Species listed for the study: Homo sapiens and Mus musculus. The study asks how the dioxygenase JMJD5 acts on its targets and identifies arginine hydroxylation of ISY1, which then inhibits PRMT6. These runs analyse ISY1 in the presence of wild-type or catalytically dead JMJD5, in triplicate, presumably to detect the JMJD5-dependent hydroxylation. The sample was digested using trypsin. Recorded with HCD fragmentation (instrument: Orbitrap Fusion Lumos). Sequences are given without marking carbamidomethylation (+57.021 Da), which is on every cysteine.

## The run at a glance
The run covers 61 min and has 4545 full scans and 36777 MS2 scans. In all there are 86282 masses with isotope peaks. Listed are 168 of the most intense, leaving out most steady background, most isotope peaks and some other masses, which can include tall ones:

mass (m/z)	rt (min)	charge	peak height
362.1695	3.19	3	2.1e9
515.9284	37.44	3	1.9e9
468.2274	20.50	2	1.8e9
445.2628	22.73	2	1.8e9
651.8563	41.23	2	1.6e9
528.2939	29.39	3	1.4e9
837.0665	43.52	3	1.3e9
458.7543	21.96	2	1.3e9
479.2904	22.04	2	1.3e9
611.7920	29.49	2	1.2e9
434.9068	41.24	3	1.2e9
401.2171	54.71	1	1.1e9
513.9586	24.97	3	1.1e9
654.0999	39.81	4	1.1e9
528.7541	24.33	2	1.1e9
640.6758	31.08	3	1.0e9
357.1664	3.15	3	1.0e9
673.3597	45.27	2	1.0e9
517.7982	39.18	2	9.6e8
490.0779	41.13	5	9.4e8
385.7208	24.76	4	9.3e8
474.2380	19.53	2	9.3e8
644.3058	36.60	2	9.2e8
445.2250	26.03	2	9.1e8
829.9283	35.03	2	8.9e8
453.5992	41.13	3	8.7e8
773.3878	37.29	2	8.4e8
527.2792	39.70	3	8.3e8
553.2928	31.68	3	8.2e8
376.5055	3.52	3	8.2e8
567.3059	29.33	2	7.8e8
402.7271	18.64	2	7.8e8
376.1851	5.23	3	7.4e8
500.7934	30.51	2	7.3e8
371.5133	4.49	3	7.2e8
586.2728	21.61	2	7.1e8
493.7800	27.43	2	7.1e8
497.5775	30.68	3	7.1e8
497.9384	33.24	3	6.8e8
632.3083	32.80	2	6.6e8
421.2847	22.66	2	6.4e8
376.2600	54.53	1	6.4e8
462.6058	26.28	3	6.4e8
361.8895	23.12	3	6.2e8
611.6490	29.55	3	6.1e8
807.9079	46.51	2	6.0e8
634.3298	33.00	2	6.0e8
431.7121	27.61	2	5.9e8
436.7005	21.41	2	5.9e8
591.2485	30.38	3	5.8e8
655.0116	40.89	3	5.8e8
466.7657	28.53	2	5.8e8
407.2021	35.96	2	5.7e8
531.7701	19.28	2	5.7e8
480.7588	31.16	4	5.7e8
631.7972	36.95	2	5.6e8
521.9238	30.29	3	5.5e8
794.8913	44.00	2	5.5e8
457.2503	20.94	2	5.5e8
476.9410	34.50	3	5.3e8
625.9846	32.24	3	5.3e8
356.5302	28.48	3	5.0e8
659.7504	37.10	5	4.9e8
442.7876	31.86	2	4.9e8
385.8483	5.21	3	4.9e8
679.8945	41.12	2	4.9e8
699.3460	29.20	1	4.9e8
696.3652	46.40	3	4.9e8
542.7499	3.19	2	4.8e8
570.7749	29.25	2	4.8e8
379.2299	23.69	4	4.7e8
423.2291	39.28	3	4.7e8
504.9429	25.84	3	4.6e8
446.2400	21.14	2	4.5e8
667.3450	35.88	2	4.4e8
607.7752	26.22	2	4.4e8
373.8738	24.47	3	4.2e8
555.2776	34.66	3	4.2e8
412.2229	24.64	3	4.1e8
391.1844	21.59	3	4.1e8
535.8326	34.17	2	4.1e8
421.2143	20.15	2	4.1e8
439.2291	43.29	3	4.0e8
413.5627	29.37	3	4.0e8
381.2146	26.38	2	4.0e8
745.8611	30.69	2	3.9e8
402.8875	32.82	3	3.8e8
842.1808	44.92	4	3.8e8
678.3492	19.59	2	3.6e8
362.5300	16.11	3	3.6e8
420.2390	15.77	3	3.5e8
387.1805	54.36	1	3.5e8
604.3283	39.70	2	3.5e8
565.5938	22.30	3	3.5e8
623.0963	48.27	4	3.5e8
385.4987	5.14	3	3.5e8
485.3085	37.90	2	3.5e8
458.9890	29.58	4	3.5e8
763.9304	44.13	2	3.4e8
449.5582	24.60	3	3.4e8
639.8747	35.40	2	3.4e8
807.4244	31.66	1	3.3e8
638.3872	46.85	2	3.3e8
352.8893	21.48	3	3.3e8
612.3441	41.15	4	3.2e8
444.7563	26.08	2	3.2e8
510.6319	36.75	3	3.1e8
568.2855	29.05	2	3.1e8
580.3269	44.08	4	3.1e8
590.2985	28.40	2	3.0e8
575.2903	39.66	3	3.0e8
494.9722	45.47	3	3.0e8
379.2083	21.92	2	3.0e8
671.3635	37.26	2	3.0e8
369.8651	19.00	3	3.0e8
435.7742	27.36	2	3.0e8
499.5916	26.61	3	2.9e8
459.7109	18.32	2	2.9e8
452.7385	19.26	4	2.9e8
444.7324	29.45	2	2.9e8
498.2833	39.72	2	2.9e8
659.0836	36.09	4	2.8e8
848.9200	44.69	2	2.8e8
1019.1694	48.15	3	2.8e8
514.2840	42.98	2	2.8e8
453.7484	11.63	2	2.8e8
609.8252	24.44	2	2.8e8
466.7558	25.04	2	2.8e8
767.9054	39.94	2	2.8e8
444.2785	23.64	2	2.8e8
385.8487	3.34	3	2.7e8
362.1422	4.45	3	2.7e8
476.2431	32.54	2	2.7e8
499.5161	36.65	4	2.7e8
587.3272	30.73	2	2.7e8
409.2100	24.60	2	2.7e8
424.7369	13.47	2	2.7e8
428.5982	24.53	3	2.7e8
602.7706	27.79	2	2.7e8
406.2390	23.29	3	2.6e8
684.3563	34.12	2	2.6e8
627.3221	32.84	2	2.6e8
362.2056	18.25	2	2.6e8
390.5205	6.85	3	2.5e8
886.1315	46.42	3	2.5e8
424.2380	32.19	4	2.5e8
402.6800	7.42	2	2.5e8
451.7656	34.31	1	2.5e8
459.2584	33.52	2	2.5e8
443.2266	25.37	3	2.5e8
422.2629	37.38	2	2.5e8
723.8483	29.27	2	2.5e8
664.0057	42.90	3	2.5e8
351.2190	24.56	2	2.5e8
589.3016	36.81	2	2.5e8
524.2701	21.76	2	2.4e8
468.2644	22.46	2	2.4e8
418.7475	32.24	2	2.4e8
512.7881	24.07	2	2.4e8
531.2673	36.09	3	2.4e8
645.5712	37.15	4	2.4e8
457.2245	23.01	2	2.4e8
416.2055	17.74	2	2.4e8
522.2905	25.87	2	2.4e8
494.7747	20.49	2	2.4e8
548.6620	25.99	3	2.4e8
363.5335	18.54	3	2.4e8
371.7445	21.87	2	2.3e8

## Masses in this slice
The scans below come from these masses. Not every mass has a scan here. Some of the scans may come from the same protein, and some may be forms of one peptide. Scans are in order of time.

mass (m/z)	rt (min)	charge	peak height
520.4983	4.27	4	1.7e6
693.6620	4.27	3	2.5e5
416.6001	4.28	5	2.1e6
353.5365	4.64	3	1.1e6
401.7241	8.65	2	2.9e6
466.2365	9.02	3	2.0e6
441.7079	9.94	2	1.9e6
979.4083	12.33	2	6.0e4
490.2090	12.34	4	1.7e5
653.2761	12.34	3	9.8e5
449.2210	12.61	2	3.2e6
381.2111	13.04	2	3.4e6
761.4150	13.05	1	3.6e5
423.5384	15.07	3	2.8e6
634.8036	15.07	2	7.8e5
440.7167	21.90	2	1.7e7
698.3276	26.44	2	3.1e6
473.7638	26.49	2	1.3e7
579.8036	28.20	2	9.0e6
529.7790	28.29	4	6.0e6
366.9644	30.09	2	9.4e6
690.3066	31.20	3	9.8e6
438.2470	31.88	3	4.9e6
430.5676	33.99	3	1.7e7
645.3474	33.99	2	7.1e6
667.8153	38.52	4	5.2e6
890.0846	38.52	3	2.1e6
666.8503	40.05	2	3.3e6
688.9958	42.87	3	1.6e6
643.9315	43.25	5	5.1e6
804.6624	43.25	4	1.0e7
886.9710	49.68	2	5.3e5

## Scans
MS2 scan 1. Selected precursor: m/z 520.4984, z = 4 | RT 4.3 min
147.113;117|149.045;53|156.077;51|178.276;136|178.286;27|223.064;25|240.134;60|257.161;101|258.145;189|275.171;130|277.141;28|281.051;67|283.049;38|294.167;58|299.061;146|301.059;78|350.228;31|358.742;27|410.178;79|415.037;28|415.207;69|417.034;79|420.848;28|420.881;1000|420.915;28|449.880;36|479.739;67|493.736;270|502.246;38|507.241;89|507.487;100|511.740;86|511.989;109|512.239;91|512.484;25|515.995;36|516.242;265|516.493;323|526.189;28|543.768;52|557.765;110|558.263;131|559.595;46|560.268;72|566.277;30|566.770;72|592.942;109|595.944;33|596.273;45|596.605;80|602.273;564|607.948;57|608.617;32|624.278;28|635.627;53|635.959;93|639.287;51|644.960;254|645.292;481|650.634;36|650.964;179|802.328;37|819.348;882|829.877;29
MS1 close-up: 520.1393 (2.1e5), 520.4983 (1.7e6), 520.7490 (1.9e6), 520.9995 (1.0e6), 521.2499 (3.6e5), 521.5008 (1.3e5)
Call: HRHESGDSRERPSSGEQK (prob. 90%)
Fragment ions: 147.113 (y1+), 275.171 (y2+), 420.881 (y11+++), 507.241 (y14+++), 595.944 (y16+++), 294.167 (b2+), 560.268 (b4+), 819.348 (b7+), 410.178 (b7++), 449.880 (b11+++), 602.273 (b16+++), 644.960 (b17+++), 257.161 (y2-H2O+), 258.145 (y2-NH3+), 277.141 (b2-NH3+), 802.328 (b7-NH3+), 829.877 (b15-NH3++), 515.995 (parent-H2O++++), 516.242 (parent-NH3++++), 516.493 (parent-NH3++++ M+1), 596.273 (y16+++ M+1), 596.605 (y16+++ M+2), 645.292 (b17+++ M+1)

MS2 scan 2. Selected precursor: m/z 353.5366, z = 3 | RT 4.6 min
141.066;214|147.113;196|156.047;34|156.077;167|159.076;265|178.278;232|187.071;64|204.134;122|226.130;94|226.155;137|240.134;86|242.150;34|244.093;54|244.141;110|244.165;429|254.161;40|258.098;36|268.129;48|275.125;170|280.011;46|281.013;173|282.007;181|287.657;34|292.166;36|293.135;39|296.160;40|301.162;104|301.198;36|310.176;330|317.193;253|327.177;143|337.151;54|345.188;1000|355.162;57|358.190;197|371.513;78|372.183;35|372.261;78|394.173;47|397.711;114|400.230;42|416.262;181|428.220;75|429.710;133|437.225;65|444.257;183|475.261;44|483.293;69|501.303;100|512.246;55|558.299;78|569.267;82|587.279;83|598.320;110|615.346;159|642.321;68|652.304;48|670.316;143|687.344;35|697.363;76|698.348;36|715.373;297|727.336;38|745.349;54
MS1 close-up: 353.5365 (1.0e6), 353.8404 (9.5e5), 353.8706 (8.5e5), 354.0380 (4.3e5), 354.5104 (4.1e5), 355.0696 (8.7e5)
Call: RSTVNEKPK (prob. 99%)
Fragment ions: 147.113 (y1+), 244.165 (y2+), 372.261 (y3+), 501.303 (y4+), 615.346 (y5+), 244.141 (b2+), 345.188 (b3+), 444.257 (b4+), 558.299 (b5+), 687.344 (b6+), 226.155 (y2-H2O+), 483.293 (y4-H2O+), 242.150 (y4-H2O++), 598.320 (y5-NH3+), 226.130 (b2-H2O+), 327.177 (b3-H2O+), 670.316 (b6-NH3+), 317.193 (a3+), 416.262 (a4+), 244.093 (internal-NE)

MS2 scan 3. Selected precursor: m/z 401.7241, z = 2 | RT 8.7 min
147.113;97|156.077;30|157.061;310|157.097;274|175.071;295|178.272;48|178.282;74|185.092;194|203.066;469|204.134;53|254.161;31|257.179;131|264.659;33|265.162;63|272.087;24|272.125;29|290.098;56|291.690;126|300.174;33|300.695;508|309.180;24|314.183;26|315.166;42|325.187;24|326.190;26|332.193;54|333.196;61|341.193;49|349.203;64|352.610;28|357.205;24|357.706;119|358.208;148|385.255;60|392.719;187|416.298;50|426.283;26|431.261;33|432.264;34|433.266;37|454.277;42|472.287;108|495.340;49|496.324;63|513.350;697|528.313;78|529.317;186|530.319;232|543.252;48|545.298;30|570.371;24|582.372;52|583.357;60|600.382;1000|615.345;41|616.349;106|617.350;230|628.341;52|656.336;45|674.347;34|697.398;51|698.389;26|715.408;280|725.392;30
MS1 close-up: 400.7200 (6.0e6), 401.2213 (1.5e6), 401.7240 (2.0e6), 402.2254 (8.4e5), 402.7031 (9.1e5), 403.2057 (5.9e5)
Call: SDSPRLK (prob. 99%)
Fragment ions: 147.113 (y1+), 416.298 (y3+), 513.350 (y4+), 257.179 (y4++), 600.382 (y5+), 300.695 (y5++), 715.408 (y6+), 358.208 (y6++), 203.066 (b2+), 290.098 (b3+), 543.252 (b5+), 656.336 (b6+), 495.340 (y4-H2O+), 496.324 (y4-NH3+), 582.372 (y5-H2O+), 583.357 (y5-NH3+), 291.690 (y5-H2O++), 697.398 (y6-H2O+), 698.389 (y6-NH3+), 349.203 (y6-H2O++), 272.087 (b3-H2O+), 175.071 (a2+), 628.341 (a6+), 392.719 (parent-H2O++), 157.097 (internal-SP-CO), 185.092 (internal-SP), 254.161 (internal-PR), 341.193 (internal-SPR), 454.277 (internal-SPRL)

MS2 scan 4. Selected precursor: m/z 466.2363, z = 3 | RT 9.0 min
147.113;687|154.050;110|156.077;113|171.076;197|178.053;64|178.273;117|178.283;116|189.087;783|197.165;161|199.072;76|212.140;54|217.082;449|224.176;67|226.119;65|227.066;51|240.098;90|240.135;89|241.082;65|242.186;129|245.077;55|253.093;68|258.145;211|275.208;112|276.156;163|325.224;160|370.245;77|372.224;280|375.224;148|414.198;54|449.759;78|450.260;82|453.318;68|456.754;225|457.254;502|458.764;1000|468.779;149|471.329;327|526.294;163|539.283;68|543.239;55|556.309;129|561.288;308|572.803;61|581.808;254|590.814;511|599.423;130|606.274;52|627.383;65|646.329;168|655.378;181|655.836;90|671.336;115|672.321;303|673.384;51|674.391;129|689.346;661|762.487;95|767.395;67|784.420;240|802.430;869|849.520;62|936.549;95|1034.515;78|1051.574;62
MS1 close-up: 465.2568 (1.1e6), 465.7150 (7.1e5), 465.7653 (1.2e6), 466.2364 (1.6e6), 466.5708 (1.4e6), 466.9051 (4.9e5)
Call: SEEDSSYKPVKK (prob. 99%)
Fragment ions: 147.113 (y1+), 275.208 (y2+), 471.329 (y4+), 599.423 (y5+), 762.487 (y6+), 849.520 (y7+), 936.549 (y8+), 468.779 (y8++), 1051.574 (y9+), 526.294 (y9++), 590.814 (y10++), 217.082 (b2+), 453.318 (y4-H2O+), 581.808 (y10-H2O++), 646.329 (y11-H2O++), 199.072 (b2-H2O+), 189.087 (a2+), 325.224 (internal-KPV)

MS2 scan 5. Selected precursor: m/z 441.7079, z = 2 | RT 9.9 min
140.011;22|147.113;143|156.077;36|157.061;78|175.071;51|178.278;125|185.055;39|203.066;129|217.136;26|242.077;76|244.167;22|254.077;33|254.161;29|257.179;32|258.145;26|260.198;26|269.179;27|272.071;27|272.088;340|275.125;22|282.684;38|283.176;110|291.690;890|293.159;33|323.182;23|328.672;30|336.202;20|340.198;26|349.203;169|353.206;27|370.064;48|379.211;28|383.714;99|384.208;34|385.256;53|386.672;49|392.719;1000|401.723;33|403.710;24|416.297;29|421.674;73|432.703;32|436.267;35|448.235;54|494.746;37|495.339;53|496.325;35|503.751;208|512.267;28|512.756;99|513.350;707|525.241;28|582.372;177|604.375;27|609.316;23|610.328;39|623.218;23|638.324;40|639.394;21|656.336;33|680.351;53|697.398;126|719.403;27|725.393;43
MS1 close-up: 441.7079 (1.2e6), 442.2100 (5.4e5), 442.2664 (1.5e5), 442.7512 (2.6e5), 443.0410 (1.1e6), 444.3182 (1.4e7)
Against scan 3, the neutral mass is about 79.97 Da heavier. The peaks in common include that scan's b2+, y1+, y3+, y4+ and y4++. Moved by the same mass: that scan's b3+ to 370.064, b5+ to 623.218, y5+ to 680.351.
Call: SDS[Phospho]PRLK (prob. 99%)
Fragment ions: 147.113 (y1+), 260.198 (y2+), 416.297 (y3+), 513.350 (y4+), 257.179 (y4++), 680.351 (y5+), 203.066 (b2+), 370.064 (b3+), 623.218 (b5+), 495.339 (y4-H2O+), 496.325 (y4-NH3+), 582.372 (y5-H3PO4+), 291.690 (y5-H3PO4++), 697.398 (y6-H3PO4+), 349.203 (y6-H3PO4++), 185.055 (b2-H2O+), 272.088 (b3-H3PO4+), 525.241 (b5-H3PO4+), 638.324 (b6-H3PO4+), 175.071 (a2+), 392.719 (parent-H3PO4++), 432.703 (parent-H2O++), 254.161 (internal-PR)

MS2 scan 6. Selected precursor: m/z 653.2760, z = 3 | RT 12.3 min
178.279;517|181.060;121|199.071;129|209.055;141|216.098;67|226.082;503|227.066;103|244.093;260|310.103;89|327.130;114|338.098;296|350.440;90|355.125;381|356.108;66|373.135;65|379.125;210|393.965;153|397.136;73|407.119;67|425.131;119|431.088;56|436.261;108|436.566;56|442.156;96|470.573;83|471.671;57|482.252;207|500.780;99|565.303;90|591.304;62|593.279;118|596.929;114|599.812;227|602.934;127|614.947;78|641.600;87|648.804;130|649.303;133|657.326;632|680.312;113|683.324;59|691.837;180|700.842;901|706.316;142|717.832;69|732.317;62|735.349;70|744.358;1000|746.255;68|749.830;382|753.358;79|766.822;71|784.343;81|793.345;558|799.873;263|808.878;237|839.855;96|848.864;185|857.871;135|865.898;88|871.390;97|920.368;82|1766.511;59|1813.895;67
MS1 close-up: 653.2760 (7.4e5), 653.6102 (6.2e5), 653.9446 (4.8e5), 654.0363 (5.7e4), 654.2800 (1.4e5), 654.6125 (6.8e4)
Call: ENESSDS[Phospho]EEEVSRPRK (prob. 99%)
Fragment ions: 436.261 (y7++), 500.780 (y8++), 565.303 (y9++), 648.804 (y10++), 706.316 (y11++), 749.830 (y12++), 793.345 (y13++), 857.871 (y14++), 244.093 (b2+), 373.135 (b3+), 599.812 (y10-H3PO4++), 657.326 (y11-H3PO4++), 700.842 (y12-H3PO4++), 744.358 (y13-H3PO4++), 784.343 (y13-H2O++), 808.878 (y14-H3PO4++), 848.864 (y14-H2O++), 865.898 (y15-H3PO4++), 226.082 (b2-H2O+), 227.066 (b2-NH3+), 355.125 (b3-H2O+), 356.108 (b3-NH3+), 442.156 (b4-H2O+), 216.098 (a2+), 649.303 (y10++ M+1)

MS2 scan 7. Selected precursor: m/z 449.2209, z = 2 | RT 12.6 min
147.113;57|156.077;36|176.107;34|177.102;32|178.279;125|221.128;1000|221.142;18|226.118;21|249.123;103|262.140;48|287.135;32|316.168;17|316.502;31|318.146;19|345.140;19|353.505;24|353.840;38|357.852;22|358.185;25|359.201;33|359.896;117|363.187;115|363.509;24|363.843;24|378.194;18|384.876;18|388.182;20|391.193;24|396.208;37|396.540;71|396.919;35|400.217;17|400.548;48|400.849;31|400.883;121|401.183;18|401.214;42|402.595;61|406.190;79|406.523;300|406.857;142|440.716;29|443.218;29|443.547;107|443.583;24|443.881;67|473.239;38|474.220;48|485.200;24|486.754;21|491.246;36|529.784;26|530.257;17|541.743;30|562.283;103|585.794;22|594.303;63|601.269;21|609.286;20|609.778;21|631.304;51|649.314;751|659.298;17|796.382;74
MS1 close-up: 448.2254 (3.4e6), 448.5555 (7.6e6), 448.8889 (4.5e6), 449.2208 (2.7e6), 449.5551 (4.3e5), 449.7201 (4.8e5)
Call: TFSAQTDK (prob. 99%)
Fragment ions: 147.113 (y1+), 262.140 (y2+), 363.187 (y3+), 491.246 (y4+), 562.283 (y5+), 649.314 (y6+), 796.382 (y7+), 249.123 (b2+), 473.239 (y4-H2O+), 474.220 (y4-NH3+), 631.304 (y6-H2O+), 318.146 (b3-H2O+), 221.128 (a2+), 287.135 (internal-SAQ), 345.140 (internal-QTD), 388.182 (internal-SAQT)

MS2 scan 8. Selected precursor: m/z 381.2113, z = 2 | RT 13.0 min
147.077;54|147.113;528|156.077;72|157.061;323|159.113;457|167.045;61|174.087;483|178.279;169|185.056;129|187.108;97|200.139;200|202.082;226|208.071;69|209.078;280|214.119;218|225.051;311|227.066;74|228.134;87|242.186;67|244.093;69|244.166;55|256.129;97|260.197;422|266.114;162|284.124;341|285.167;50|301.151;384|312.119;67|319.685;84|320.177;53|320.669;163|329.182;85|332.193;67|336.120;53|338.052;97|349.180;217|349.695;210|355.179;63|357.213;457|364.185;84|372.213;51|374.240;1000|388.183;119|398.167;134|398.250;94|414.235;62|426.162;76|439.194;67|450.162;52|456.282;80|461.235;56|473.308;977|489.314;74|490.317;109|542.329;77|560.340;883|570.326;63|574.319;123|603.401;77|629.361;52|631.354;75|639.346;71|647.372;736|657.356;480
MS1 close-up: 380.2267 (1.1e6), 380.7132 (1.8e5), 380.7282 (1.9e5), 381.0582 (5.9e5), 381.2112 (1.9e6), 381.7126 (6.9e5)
Call: NSSVNLK (prob. 99%)
Fragment ions: 147.113 (y1+), 260.197 (y2+), 374.240 (y3+), 473.308 (y4+), 560.340 (y5+), 647.372 (y6+), 202.082 (b2+), 388.183 (b4+), 242.186 (y2-H2O+), 357.213 (y3-NH3+), 456.282 (y4-NH3+), 542.329 (y5-H2O+), 629.361 (y6-H2O+), 185.056 (b2-NH3+), 174.087 (a2+), 159.113 (internal-SV-CO), 187.108 (internal-SV), 200.139 (internal-NL-CO), 214.119 (internal-VN), 228.134 (internal-NL), 301.151 (internal-SVN), 414.235 (internal-SVNL)

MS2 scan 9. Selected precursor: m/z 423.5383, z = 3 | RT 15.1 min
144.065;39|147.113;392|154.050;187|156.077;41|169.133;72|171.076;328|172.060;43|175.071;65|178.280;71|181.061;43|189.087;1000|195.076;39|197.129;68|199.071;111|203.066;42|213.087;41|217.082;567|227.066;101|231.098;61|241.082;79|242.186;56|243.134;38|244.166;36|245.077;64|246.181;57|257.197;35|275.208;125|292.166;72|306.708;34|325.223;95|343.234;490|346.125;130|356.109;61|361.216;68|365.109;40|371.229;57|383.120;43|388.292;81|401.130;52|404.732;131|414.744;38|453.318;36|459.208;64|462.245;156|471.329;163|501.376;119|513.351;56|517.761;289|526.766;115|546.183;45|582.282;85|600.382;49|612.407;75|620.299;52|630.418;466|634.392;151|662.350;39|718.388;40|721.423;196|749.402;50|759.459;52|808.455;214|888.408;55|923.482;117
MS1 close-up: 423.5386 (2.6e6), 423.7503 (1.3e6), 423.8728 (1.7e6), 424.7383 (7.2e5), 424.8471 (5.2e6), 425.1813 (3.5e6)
Compared with scan 4, this peptide measures about 128.09 Da lighter. Shared peaks include that scan's b2+ and y1+. Moved by the same mass: that scan's y4+ to 343.234 (y3+ here), y5+ to 471.329 (y4+ here), y6+ to 634.392 (y5+ here), y7+ to 721.423 (y6+ here), y8+ to 808.455 (y7+ here).
Call: SEEDSSYKPVK (prob. 99%)
Fragment ions: 147.113 (y1+), 246.181 (y2+), 343.234 (y3+), 471.329 (y4+), 634.392 (y5+), 721.423 (y6+), 361.216 (y6++), 808.455 (y7+), 404.732 (y7++), 923.482 (y8+), 462.245 (y8++), 526.766 (y9++), 217.082 (b2+), 346.125 (b3+), 325.223 (y3-H2O+), 453.318 (y4-H2O+), 517.761 (y9-H2O++), 582.282 (y10-H2O++), 199.071 (b2-H2O+), 189.087 (a2+), 169.133 (internal-PV-CO), 175.071 (internal-SS), 197.129 (internal-PV), 203.066 (internal-DS), 227.066 (internal-ED-H2O), 245.077 (internal-ED), 292.166 (internal-YK)

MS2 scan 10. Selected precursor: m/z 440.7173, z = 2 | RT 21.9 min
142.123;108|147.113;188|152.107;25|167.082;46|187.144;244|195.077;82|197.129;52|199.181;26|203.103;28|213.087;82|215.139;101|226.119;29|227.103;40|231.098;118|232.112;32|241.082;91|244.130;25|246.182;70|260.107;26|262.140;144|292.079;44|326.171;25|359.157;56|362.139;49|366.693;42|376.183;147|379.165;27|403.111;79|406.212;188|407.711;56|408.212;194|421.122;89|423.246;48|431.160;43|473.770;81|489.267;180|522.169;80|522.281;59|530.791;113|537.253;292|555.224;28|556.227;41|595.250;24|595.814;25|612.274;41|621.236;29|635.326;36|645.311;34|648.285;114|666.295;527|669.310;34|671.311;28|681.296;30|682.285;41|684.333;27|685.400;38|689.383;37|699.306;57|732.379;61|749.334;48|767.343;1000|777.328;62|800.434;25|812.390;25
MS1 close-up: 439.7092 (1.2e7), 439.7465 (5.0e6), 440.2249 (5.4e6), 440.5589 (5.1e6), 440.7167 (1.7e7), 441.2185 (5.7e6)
Call: ITEMCVK (prob. 99%)
Fragment ions: 147.113 (y1+), 246.182 (y2+), 406.212 (y3+), 537.253 (y4+), 666.295 (y5+), 767.343 (y6+), 215.139 (b2+), 648.285 (y5-H2O+), 749.334 (y6-H2O+), 197.129 (b2-H2O+), 326.171 (b3-H2O+), 187.144 (a2+), 203.103 (internal-TE-CO), 213.087 (internal-TE-H2O), 231.098 (internal-TE), 232.112 (internal-CV-CO), 260.107 (internal-CV), 292.079 (internal-MC), 362.139 (internal-TEM), 403.111 (internal-EMC-H2O), 421.122 (internal-EMC), 522.169 (internal-TEMC)

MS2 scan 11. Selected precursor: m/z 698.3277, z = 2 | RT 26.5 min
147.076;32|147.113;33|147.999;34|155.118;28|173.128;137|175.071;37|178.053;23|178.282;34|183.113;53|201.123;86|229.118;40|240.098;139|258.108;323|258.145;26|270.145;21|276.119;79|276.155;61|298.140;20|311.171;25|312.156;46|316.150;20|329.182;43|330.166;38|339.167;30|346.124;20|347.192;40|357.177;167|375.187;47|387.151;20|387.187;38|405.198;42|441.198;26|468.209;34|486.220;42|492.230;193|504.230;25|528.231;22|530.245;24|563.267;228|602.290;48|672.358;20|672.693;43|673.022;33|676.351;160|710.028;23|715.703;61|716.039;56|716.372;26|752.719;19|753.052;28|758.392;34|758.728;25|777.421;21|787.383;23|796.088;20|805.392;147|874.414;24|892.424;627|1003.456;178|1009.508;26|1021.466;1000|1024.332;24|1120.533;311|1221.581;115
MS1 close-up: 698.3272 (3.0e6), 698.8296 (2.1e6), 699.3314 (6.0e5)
Call: SSTVESEIASEEK (prob. 99%)
Fragment ions: 147.113 (y1+), 276.155 (y2+), 405.198 (y3+), 492.230 (y4+), 563.267 (y5+), 676.351 (y6+), 805.392 (y7+), 892.424 (y8+), 1021.466 (y9+), 1120.533 (y10+), 1221.581 (y11+), 175.071 (b2+), 276.119 (b3+), 375.187 (b4+), 504.230 (b5+), 258.145 (y2-H2O+), 387.187 (y3-H2O+), 330.166 (y6-NH3++), 787.383 (y7-H2O+), 874.414 (y8-H2O+), 1003.456 (y9-H2O+), 602.290 (y11-H2O++), 258.108 (b3-H2O+), 357.177 (b4-H2O+), 486.220 (b5-H2O+), 147.076 (a2+), 347.192 (a4+), 173.128 (internal-TV-CO), 183.113 (internal-TV-H2O), 201.123 (internal-TV), 229.118 (internal-VE), 298.140 (internal-VES-H2O), 316.150 (internal-VES), 346.124 (internal-ESE)

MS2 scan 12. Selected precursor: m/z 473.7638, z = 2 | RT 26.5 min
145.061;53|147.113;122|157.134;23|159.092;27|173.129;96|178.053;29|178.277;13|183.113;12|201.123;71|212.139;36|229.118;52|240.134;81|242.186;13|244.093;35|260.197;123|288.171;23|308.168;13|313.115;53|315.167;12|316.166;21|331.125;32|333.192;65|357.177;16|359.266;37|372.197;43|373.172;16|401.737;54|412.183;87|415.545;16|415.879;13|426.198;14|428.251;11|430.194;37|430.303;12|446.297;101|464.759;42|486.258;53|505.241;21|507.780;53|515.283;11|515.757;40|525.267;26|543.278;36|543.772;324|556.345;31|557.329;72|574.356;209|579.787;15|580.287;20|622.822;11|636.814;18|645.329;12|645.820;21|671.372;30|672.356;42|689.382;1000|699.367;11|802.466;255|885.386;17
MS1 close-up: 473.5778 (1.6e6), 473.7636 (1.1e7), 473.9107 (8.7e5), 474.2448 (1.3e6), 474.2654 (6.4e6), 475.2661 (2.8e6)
Call: GSIDQSVLK (prob. 99%)
Fragment ions: 147.113 (y1+), 260.197 (y2+), 359.266 (y3+), 446.297 (y4+), 574.356 (y5+), 689.382 (y6+), 802.466 (y7+), 401.737 (y7++), 145.061 (b2+), 373.172 (b4+), 242.186 (y2-H2O+), 556.345 (y5-H2O+), 557.329 (y5-NH3+), 671.372 (y6-H2O+), 672.356 (y6-NH3+), 240.134 (b3-H2O+), 464.759 (parent-H2O++), 173.129 (internal-SI-CO), 183.113 (internal-SI-H2O), 201.123 (internal-SI), 229.118 (internal-ID), 244.093 (internal-DQ), 313.115 (internal-DQS-H2O), 315.167 (internal-QSV), 331.125 (internal-DQS), 357.177 (internal-IDQ), 428.251 (internal-QSVL), 430.194 (internal-DQSV)

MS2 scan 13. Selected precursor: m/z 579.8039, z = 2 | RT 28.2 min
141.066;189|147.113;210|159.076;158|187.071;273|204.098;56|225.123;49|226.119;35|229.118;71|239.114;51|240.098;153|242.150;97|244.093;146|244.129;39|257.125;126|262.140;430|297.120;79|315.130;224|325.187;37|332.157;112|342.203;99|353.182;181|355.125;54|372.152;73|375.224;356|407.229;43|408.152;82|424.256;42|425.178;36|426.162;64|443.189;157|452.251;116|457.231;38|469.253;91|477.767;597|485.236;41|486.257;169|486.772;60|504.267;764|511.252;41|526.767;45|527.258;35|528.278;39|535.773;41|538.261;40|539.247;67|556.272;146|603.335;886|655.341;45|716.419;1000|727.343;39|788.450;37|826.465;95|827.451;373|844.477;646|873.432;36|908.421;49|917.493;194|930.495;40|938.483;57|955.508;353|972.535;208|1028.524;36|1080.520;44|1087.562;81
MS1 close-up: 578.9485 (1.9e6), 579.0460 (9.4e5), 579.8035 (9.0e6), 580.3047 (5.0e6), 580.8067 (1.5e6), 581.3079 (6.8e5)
Call: ADQQLVEIDK (prob. 99%)
Fragment ions: 147.113 (y1+), 262.140 (y2+), 375.224 (y3+), 504.267 (y4+), 603.335 (y5+), 716.419 (y6+), 844.477 (y7+), 972.535 (y8+), 486.772 (y8++), 1087.562 (y9+), 187.071 (b2+), 315.130 (b3+), 443.189 (b4+), 556.272 (b5+), 655.341 (b6+), 244.129 (y2-H2O+), 486.257 (y4-H2O+), 826.465 (y7-H2O+), 827.451 (y7-NH3+), 955.508 (y8-NH3+), 477.767 (y8-H2O++), 535.773 (y9-NH3++), 297.120 (b3-H2O+), 425.178 (b4-H2O+), 426.162 (b4-NH3+), 538.261 (b5-H2O+), 539.247 (b5-NH3+), 159.076 (a2+), 528.278 (a5+), 229.118 (internal-VE), 242.150 (internal-QL), 244.093 (internal-DQ), 257.125 (internal-QQ), 342.203 (internal-LVE), 372.152 (internal-DQQ), 457.231 (internal-VEID), 485.236 (internal-DQQL)

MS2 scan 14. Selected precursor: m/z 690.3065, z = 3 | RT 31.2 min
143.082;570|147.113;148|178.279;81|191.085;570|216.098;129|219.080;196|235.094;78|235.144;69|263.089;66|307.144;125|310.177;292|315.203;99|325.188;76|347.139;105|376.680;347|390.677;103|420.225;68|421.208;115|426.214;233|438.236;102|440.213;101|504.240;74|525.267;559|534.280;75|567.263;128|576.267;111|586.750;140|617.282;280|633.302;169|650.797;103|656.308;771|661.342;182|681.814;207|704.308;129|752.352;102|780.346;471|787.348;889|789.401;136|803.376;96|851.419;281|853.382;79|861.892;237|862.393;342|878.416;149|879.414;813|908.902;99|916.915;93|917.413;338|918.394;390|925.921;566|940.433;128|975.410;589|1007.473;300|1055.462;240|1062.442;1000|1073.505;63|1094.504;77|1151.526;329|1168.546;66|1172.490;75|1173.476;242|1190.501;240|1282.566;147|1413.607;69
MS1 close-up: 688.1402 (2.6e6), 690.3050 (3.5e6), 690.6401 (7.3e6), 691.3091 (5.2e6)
Call: SMQNRYVQSGMMMSQYK (prob. 99%)
Fragment ions: 147.113 (y1+), 310.177 (y2+), 438.236 (y3+), 525.267 (y4+), 656.308 (y5+), 787.348 (y6+), 918.394 (y7+), 975.410 (y8+), 1062.442 (y9+), 1190.501 (y10+), 861.892 (y14++), 925.921 (y15++), 219.080 (b2+), 347.139 (b3+), 617.282 (b5+), 780.346 (b6+), 390.677 (b6++), 879.414 (b7+), 440.213 (b7++), 1007.473 (b8+), 504.240 (b8++), 1094.504 (b9+), 1151.526 (b10+), 576.267 (b10++), 1282.566 (b11+), 1413.607 (b12+), 420.225 (y3-H2O+), 421.208 (y3-NH3+), 1172.490 (y10-H2O+), 1173.476 (y10-NH3+), 586.750 (y10-H2O++), 853.382 (y14-NH3++), 916.915 (y15-H2O++), 917.413 (y15-NH3++), 862.393 (b7-NH3+), 567.263 (b10-H2O++), 191.085 (a2+), 752.352 (a6+), 851.419 (a7+), 216.098 (internal-QS), 235.094 (internal-MM-CO), 263.089 (internal-MM)

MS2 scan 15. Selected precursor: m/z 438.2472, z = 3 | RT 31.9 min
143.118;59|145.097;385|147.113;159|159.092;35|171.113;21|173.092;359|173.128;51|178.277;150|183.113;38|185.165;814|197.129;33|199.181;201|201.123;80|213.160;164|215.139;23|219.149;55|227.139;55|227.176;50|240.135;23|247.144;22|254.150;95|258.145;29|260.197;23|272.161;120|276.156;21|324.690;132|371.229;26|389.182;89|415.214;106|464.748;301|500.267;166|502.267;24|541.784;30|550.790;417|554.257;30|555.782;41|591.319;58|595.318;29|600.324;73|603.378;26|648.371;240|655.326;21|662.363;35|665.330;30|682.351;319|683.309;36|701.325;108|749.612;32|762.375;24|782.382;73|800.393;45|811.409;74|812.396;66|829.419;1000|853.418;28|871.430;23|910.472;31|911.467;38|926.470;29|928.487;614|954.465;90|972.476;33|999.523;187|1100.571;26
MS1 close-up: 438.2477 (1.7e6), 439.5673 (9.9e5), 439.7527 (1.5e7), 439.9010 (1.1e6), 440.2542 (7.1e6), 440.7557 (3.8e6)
Call: LVTAVFSRYEK (prob. 99%)
Fragment ions: 147.113 (y1+), 276.156 (y2+), 595.318 (y4+), 682.351 (y5+), 829.419 (y6+), 415.214 (y6++), 928.487 (y7+), 464.748 (y7++), 999.523 (y8+), 500.267 (y8++), 1100.571 (y9+), 550.790 (y9++), 600.324 (y10++), 213.160 (b2+), 258.145 (y2-H2O+), 665.330 (y5-NH3+), 811.409 (y6-H2O+), 812.396 (y6-NH3+), 910.472 (y7-H2O+), 911.467 (y7-NH3+), 541.784 (y9-H2O++), 591.319 (y10-H2O++), 185.165 (a2+), 143.118 (internal-AV-CO), 145.097 (internal-TA-CO), 171.113 (internal-AV), 173.092 (internal-TA), 173.128 (internal-VT-CO), 183.113 (internal-VT-H2O), 201.123 (internal-VT), 219.149 (internal-VF-CO), 247.144 (internal-VF), 254.150 (internal-VTA-H2O), 272.161 (internal-VTA), 371.229 (internal-VTAV)

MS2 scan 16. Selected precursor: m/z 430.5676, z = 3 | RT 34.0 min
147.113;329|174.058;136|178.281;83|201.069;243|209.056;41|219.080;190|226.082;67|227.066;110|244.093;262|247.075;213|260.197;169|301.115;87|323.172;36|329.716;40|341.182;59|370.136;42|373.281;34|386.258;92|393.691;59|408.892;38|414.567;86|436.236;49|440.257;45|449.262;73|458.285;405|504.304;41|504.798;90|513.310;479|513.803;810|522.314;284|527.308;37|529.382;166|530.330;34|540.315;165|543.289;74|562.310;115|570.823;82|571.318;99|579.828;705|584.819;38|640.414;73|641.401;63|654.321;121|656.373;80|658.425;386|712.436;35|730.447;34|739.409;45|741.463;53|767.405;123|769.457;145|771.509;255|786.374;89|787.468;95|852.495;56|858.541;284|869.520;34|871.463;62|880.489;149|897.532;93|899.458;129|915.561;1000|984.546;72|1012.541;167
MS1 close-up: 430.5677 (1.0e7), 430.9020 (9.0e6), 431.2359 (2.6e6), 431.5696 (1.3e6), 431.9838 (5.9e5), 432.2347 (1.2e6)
Call: MDQGSIERILK (prob. 99%)
Fragment ions: 147.113 (y1+), 260.197 (y2+), 373.281 (y3+), 529.382 (y4+), 658.425 (y5+), 329.716 (y5++), 771.509 (y6+), 386.258 (y6++), 858.541 (y7+), 915.561 (y8+), 458.285 (y8++), 522.314 (y9++), 579.828 (y10++), 247.075 (b2+), 640.414 (y5-H2O+), 641.401 (y5-NH3+), 513.310 (y9-H2O++), 513.803 (y9-NH3++), 570.823 (y10-H2O++), 571.318 (y10-NH3++), 219.080 (a2+), 244.093 (internal-DQ), 301.115 (internal-DQG)

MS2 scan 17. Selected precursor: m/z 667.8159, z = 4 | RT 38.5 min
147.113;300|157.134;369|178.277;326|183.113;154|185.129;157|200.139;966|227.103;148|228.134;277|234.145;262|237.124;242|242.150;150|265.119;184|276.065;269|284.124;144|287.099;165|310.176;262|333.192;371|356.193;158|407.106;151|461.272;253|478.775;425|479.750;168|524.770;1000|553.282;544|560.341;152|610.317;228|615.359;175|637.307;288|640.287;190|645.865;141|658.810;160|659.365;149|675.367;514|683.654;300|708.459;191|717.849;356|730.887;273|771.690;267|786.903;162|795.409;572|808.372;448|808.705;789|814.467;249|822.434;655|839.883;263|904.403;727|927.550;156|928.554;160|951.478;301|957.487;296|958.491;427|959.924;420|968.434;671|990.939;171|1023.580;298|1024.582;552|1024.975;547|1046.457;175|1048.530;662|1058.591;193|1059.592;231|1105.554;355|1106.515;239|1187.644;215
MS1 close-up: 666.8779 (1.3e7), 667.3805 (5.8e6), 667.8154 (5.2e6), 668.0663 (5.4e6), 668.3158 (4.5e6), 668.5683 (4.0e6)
Call: NLQTYLQEEDTRMQQADRDWK (prob. 99%)
Fragment ions: 147.113 (y1+), 333.192 (y2+), 717.849 (y11++), 839.883 (y13++), 904.403 (y14++), 968.434 (y15++), 1024.975 (y16++), 683.654 (y16+++), 1106.515 (y17++), 771.690 (y18+++), 228.134 (b2+), 356.193 (b3+), 658.810 (y10-NH3++), 959.924 (y15-NH3++), 200.139 (a2+)

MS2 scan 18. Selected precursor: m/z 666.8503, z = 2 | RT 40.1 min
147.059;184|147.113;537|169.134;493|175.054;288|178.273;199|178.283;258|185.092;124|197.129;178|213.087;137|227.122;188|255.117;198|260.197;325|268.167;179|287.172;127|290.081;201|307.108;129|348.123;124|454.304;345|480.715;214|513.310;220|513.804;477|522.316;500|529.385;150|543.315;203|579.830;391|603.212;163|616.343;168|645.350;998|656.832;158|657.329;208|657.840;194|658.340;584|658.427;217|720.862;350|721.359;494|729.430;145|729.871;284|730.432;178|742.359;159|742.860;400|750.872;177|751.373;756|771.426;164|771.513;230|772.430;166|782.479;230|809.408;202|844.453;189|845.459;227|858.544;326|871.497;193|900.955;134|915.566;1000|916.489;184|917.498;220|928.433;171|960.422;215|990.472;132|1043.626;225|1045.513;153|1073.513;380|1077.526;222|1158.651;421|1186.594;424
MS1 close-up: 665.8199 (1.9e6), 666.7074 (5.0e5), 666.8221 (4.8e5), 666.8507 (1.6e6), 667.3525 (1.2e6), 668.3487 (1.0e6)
Against scan 16, this peptide measures about 43.01 Da heavier. The peaks in common include that scan's y2+, y4+, y5+, y6+, y7+, y8+, y9++ and y10++. Shifted by that mass: scan 16's b2+ to 290.081.
Call: [Carbamyl]-MDQGSIERILK (prob. 85%)
Fragment ions: 147.113 (y1+), 260.197 (y2+), 529.385 (y4+), 658.427 (y5+), 771.513 (y6+), 858.544 (y7+), 915.566 (y8+), 1043.626 (y9+), 522.316 (y9++), 1158.651 (y10+), 579.830 (y10++), 175.054 (b1+), 290.081 (b2+), 960.422 (b8+), 480.715 (b8++), 1073.513 (b9+), 1186.594 (b10+), 513.310 (y9-H2O++), 513.804 (y9-NH3++), 147.059 (a1+), 1045.513 (a9+), 658.340 (parent-NH3++)

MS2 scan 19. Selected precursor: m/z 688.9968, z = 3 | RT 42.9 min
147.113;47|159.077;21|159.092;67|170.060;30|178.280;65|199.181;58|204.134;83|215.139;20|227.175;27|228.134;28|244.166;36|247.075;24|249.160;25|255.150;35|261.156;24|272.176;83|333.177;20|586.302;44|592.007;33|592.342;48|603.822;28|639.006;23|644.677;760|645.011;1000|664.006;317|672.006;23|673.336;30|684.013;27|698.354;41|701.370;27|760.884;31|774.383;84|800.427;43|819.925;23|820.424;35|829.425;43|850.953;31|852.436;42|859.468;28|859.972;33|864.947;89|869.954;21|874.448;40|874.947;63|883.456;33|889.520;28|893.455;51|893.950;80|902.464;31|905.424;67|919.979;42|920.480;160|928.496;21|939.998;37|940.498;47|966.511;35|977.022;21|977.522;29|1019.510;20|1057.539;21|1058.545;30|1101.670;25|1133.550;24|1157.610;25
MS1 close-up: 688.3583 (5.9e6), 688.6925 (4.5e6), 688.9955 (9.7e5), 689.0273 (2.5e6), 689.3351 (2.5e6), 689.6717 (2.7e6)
Call: SADACLTTINIMTSPNMPK (prob. 90%)
Fragment ions: 147.113 (y1+), 244.166 (y2+), 586.302 (y5+), 673.336 (y6+), 774.383 (y7+), 905.424 (y8+), 159.077 (b2+)

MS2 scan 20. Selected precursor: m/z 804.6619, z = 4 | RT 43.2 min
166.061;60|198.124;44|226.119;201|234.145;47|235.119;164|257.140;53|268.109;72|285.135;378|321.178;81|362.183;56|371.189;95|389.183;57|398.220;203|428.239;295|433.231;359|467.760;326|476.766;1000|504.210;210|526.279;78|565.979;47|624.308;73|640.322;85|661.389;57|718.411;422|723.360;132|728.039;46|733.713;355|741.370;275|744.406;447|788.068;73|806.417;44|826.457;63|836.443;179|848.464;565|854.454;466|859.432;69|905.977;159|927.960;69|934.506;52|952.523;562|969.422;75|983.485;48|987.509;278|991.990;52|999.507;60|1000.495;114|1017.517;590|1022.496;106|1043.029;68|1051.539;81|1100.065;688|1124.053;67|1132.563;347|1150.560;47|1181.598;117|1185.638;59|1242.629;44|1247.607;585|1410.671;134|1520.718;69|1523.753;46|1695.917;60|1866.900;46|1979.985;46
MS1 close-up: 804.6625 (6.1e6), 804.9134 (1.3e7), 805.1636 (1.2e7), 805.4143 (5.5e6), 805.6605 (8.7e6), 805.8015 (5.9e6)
Call: FHLQNTLYPQYDPVYRLDPHGGGLLSSK (prob. 99%)
Fragment ions: 234.145 (y2+), 321.178 (y3+), 661.389 (y7+), 718.411 (y8+), 428.239 (y9++), 952.523 (y10+), 476.766 (y10++), 1695.917 (y16+), 848.464 (y16++), 565.979 (y16+++), 905.977 (y17++), 987.509 (y18++), 1051.539 (y19++), 1100.065 (y20++), 733.713 (y20+++), 1181.598 (y21++), 788.068 (y21+++), 285.135 (b2+), 398.220 (b3+), 526.279 (b4+), 640.322 (b5+), 741.370 (b6+), 371.189 (b6++), 854.454 (b7+), 1017.517 (b8+), 1242.629 (b10+), 1520.718 (b12+), 1132.563 (b18++), 934.506 (y10-H2O+), 467.760 (y10-H2O++), 1043.029 (y19-NH3++), 723.360 (b6-H2O+), 362.183 (b6-H2O++), 836.443 (b7-H2O+), 999.507 (b8-H2O+), 1000.495 (b8-NH3+), 1124.053 (b18-NH3++), 257.140 (a2+), 826.457 (a7+), 198.124 (internal-PQ-CO), 226.119 (internal-PQ), 235.119 (internal-PH), 389.183 (internal-YPQ), 504.210 (internal-PQYD), 744.406 (internal-PVYRLD)

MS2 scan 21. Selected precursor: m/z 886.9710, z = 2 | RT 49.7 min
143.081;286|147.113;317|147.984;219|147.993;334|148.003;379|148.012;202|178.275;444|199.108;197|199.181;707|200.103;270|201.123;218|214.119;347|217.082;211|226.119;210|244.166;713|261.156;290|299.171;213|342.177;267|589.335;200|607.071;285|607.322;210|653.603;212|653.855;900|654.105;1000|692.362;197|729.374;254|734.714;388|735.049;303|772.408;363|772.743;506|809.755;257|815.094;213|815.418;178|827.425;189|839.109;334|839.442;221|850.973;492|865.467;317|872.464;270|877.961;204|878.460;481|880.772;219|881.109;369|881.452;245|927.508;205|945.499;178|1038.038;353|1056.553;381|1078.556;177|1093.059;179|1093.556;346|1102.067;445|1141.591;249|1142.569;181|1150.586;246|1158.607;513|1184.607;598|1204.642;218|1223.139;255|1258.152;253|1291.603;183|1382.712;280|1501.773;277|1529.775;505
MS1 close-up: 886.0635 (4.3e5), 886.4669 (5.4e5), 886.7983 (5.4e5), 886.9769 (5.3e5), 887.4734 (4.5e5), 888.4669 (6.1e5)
Call: not identified

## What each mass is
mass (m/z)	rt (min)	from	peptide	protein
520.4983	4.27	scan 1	HRHESGDSRERPSSGEQK	NIPBL
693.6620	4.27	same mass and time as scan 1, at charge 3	HRHESGDSRERPSSGEQK	NIPBL
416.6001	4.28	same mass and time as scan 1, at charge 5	HRHESGDSRERPSSGEQK	NIPBL
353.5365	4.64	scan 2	RSTVNEKPK	NIPBL
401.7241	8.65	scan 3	SDSPRLK	NIPBL
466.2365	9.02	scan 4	SEEDSSYKPVKK	NIPBL
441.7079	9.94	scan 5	SDS[Phospho]PRLK	NIPBL
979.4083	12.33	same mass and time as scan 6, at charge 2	ENESSDS[Phospho]EEEVSRPRK	NIPBL
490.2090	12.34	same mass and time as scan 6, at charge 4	ENESSDS[Phospho]EEEVSRPRK	NIPBL
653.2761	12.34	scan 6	ENESSDS[Phospho]EEEVSRPRK	NIPBL
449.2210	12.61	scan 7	TFSAQTDK	ZBTB1
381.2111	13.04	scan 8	NSSVNLK	NIPBL
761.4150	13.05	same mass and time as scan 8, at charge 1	NSSVNLK	NIPBL
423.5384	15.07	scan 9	SEEDSSYKPVK	NIPBL
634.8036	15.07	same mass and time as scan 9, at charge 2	SEEDSSYKPVK	NIPBL
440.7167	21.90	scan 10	ITEMCVK	NIPBL
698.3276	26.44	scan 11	SSTVESEIASEEK	ZBTB1
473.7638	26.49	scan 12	GSIDQSVLK	NIPBL
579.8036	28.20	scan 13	ADQQLVEIDK	NIPBL
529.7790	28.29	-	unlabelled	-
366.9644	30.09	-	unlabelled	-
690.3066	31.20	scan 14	SMQNRYVQSGMMMSQYK	NIPBL
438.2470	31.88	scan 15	LVTAVFSRYEK	NIPBL
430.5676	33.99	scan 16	MDQGSIERILK	NIPBL
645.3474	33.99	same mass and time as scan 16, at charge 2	MDQGSIERILK	NIPBL
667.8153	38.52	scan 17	NLQTYLQEEDTRMQQADRDWK	NIPBL
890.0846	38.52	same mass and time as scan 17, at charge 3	NLQTYLQEEDTRMQQADRDWK	NIPBL
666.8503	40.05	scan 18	[Carbamyl]-MDQGSIERILK	NIPBL
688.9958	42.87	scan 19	SADACLTTINIMTSPNMPK	NIPBL
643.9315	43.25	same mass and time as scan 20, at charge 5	FHLQNTLYPQYDPVYRLDPHGGGLLSSK	NIPBL
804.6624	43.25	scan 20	FHLQNTLYPQYDPVYRLDPHGGGLLSSK	NIPBL
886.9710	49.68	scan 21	unlabelled	-

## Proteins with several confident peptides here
- Scans 1, 2, 3, 4, 5, 6, 8, 9, 10, 12, 13, 14, 15, 16, 17, 18, 19 and 20: 16 peptides of Nipped-B-like protein (NIPBL, Q6KC79). These scans cover residues 111-127, 788-794, 870-887, 1041-1049, 1076-1084, 1307-1325, 1342-1369, 1437-1447, 1629-1639, 1885-1891, 1958-1969, 2224-2230, 2236-2256, 2338-2347 and 2487-2502 of its 2804 residues.
- Scans 7 and 11: 2 peptides of Zinc finger and BTB domain-containing protein 1 (ZBTB1, Q9Y2K1). These scans cover residues 276-283 and 304-316 of its 713 residues.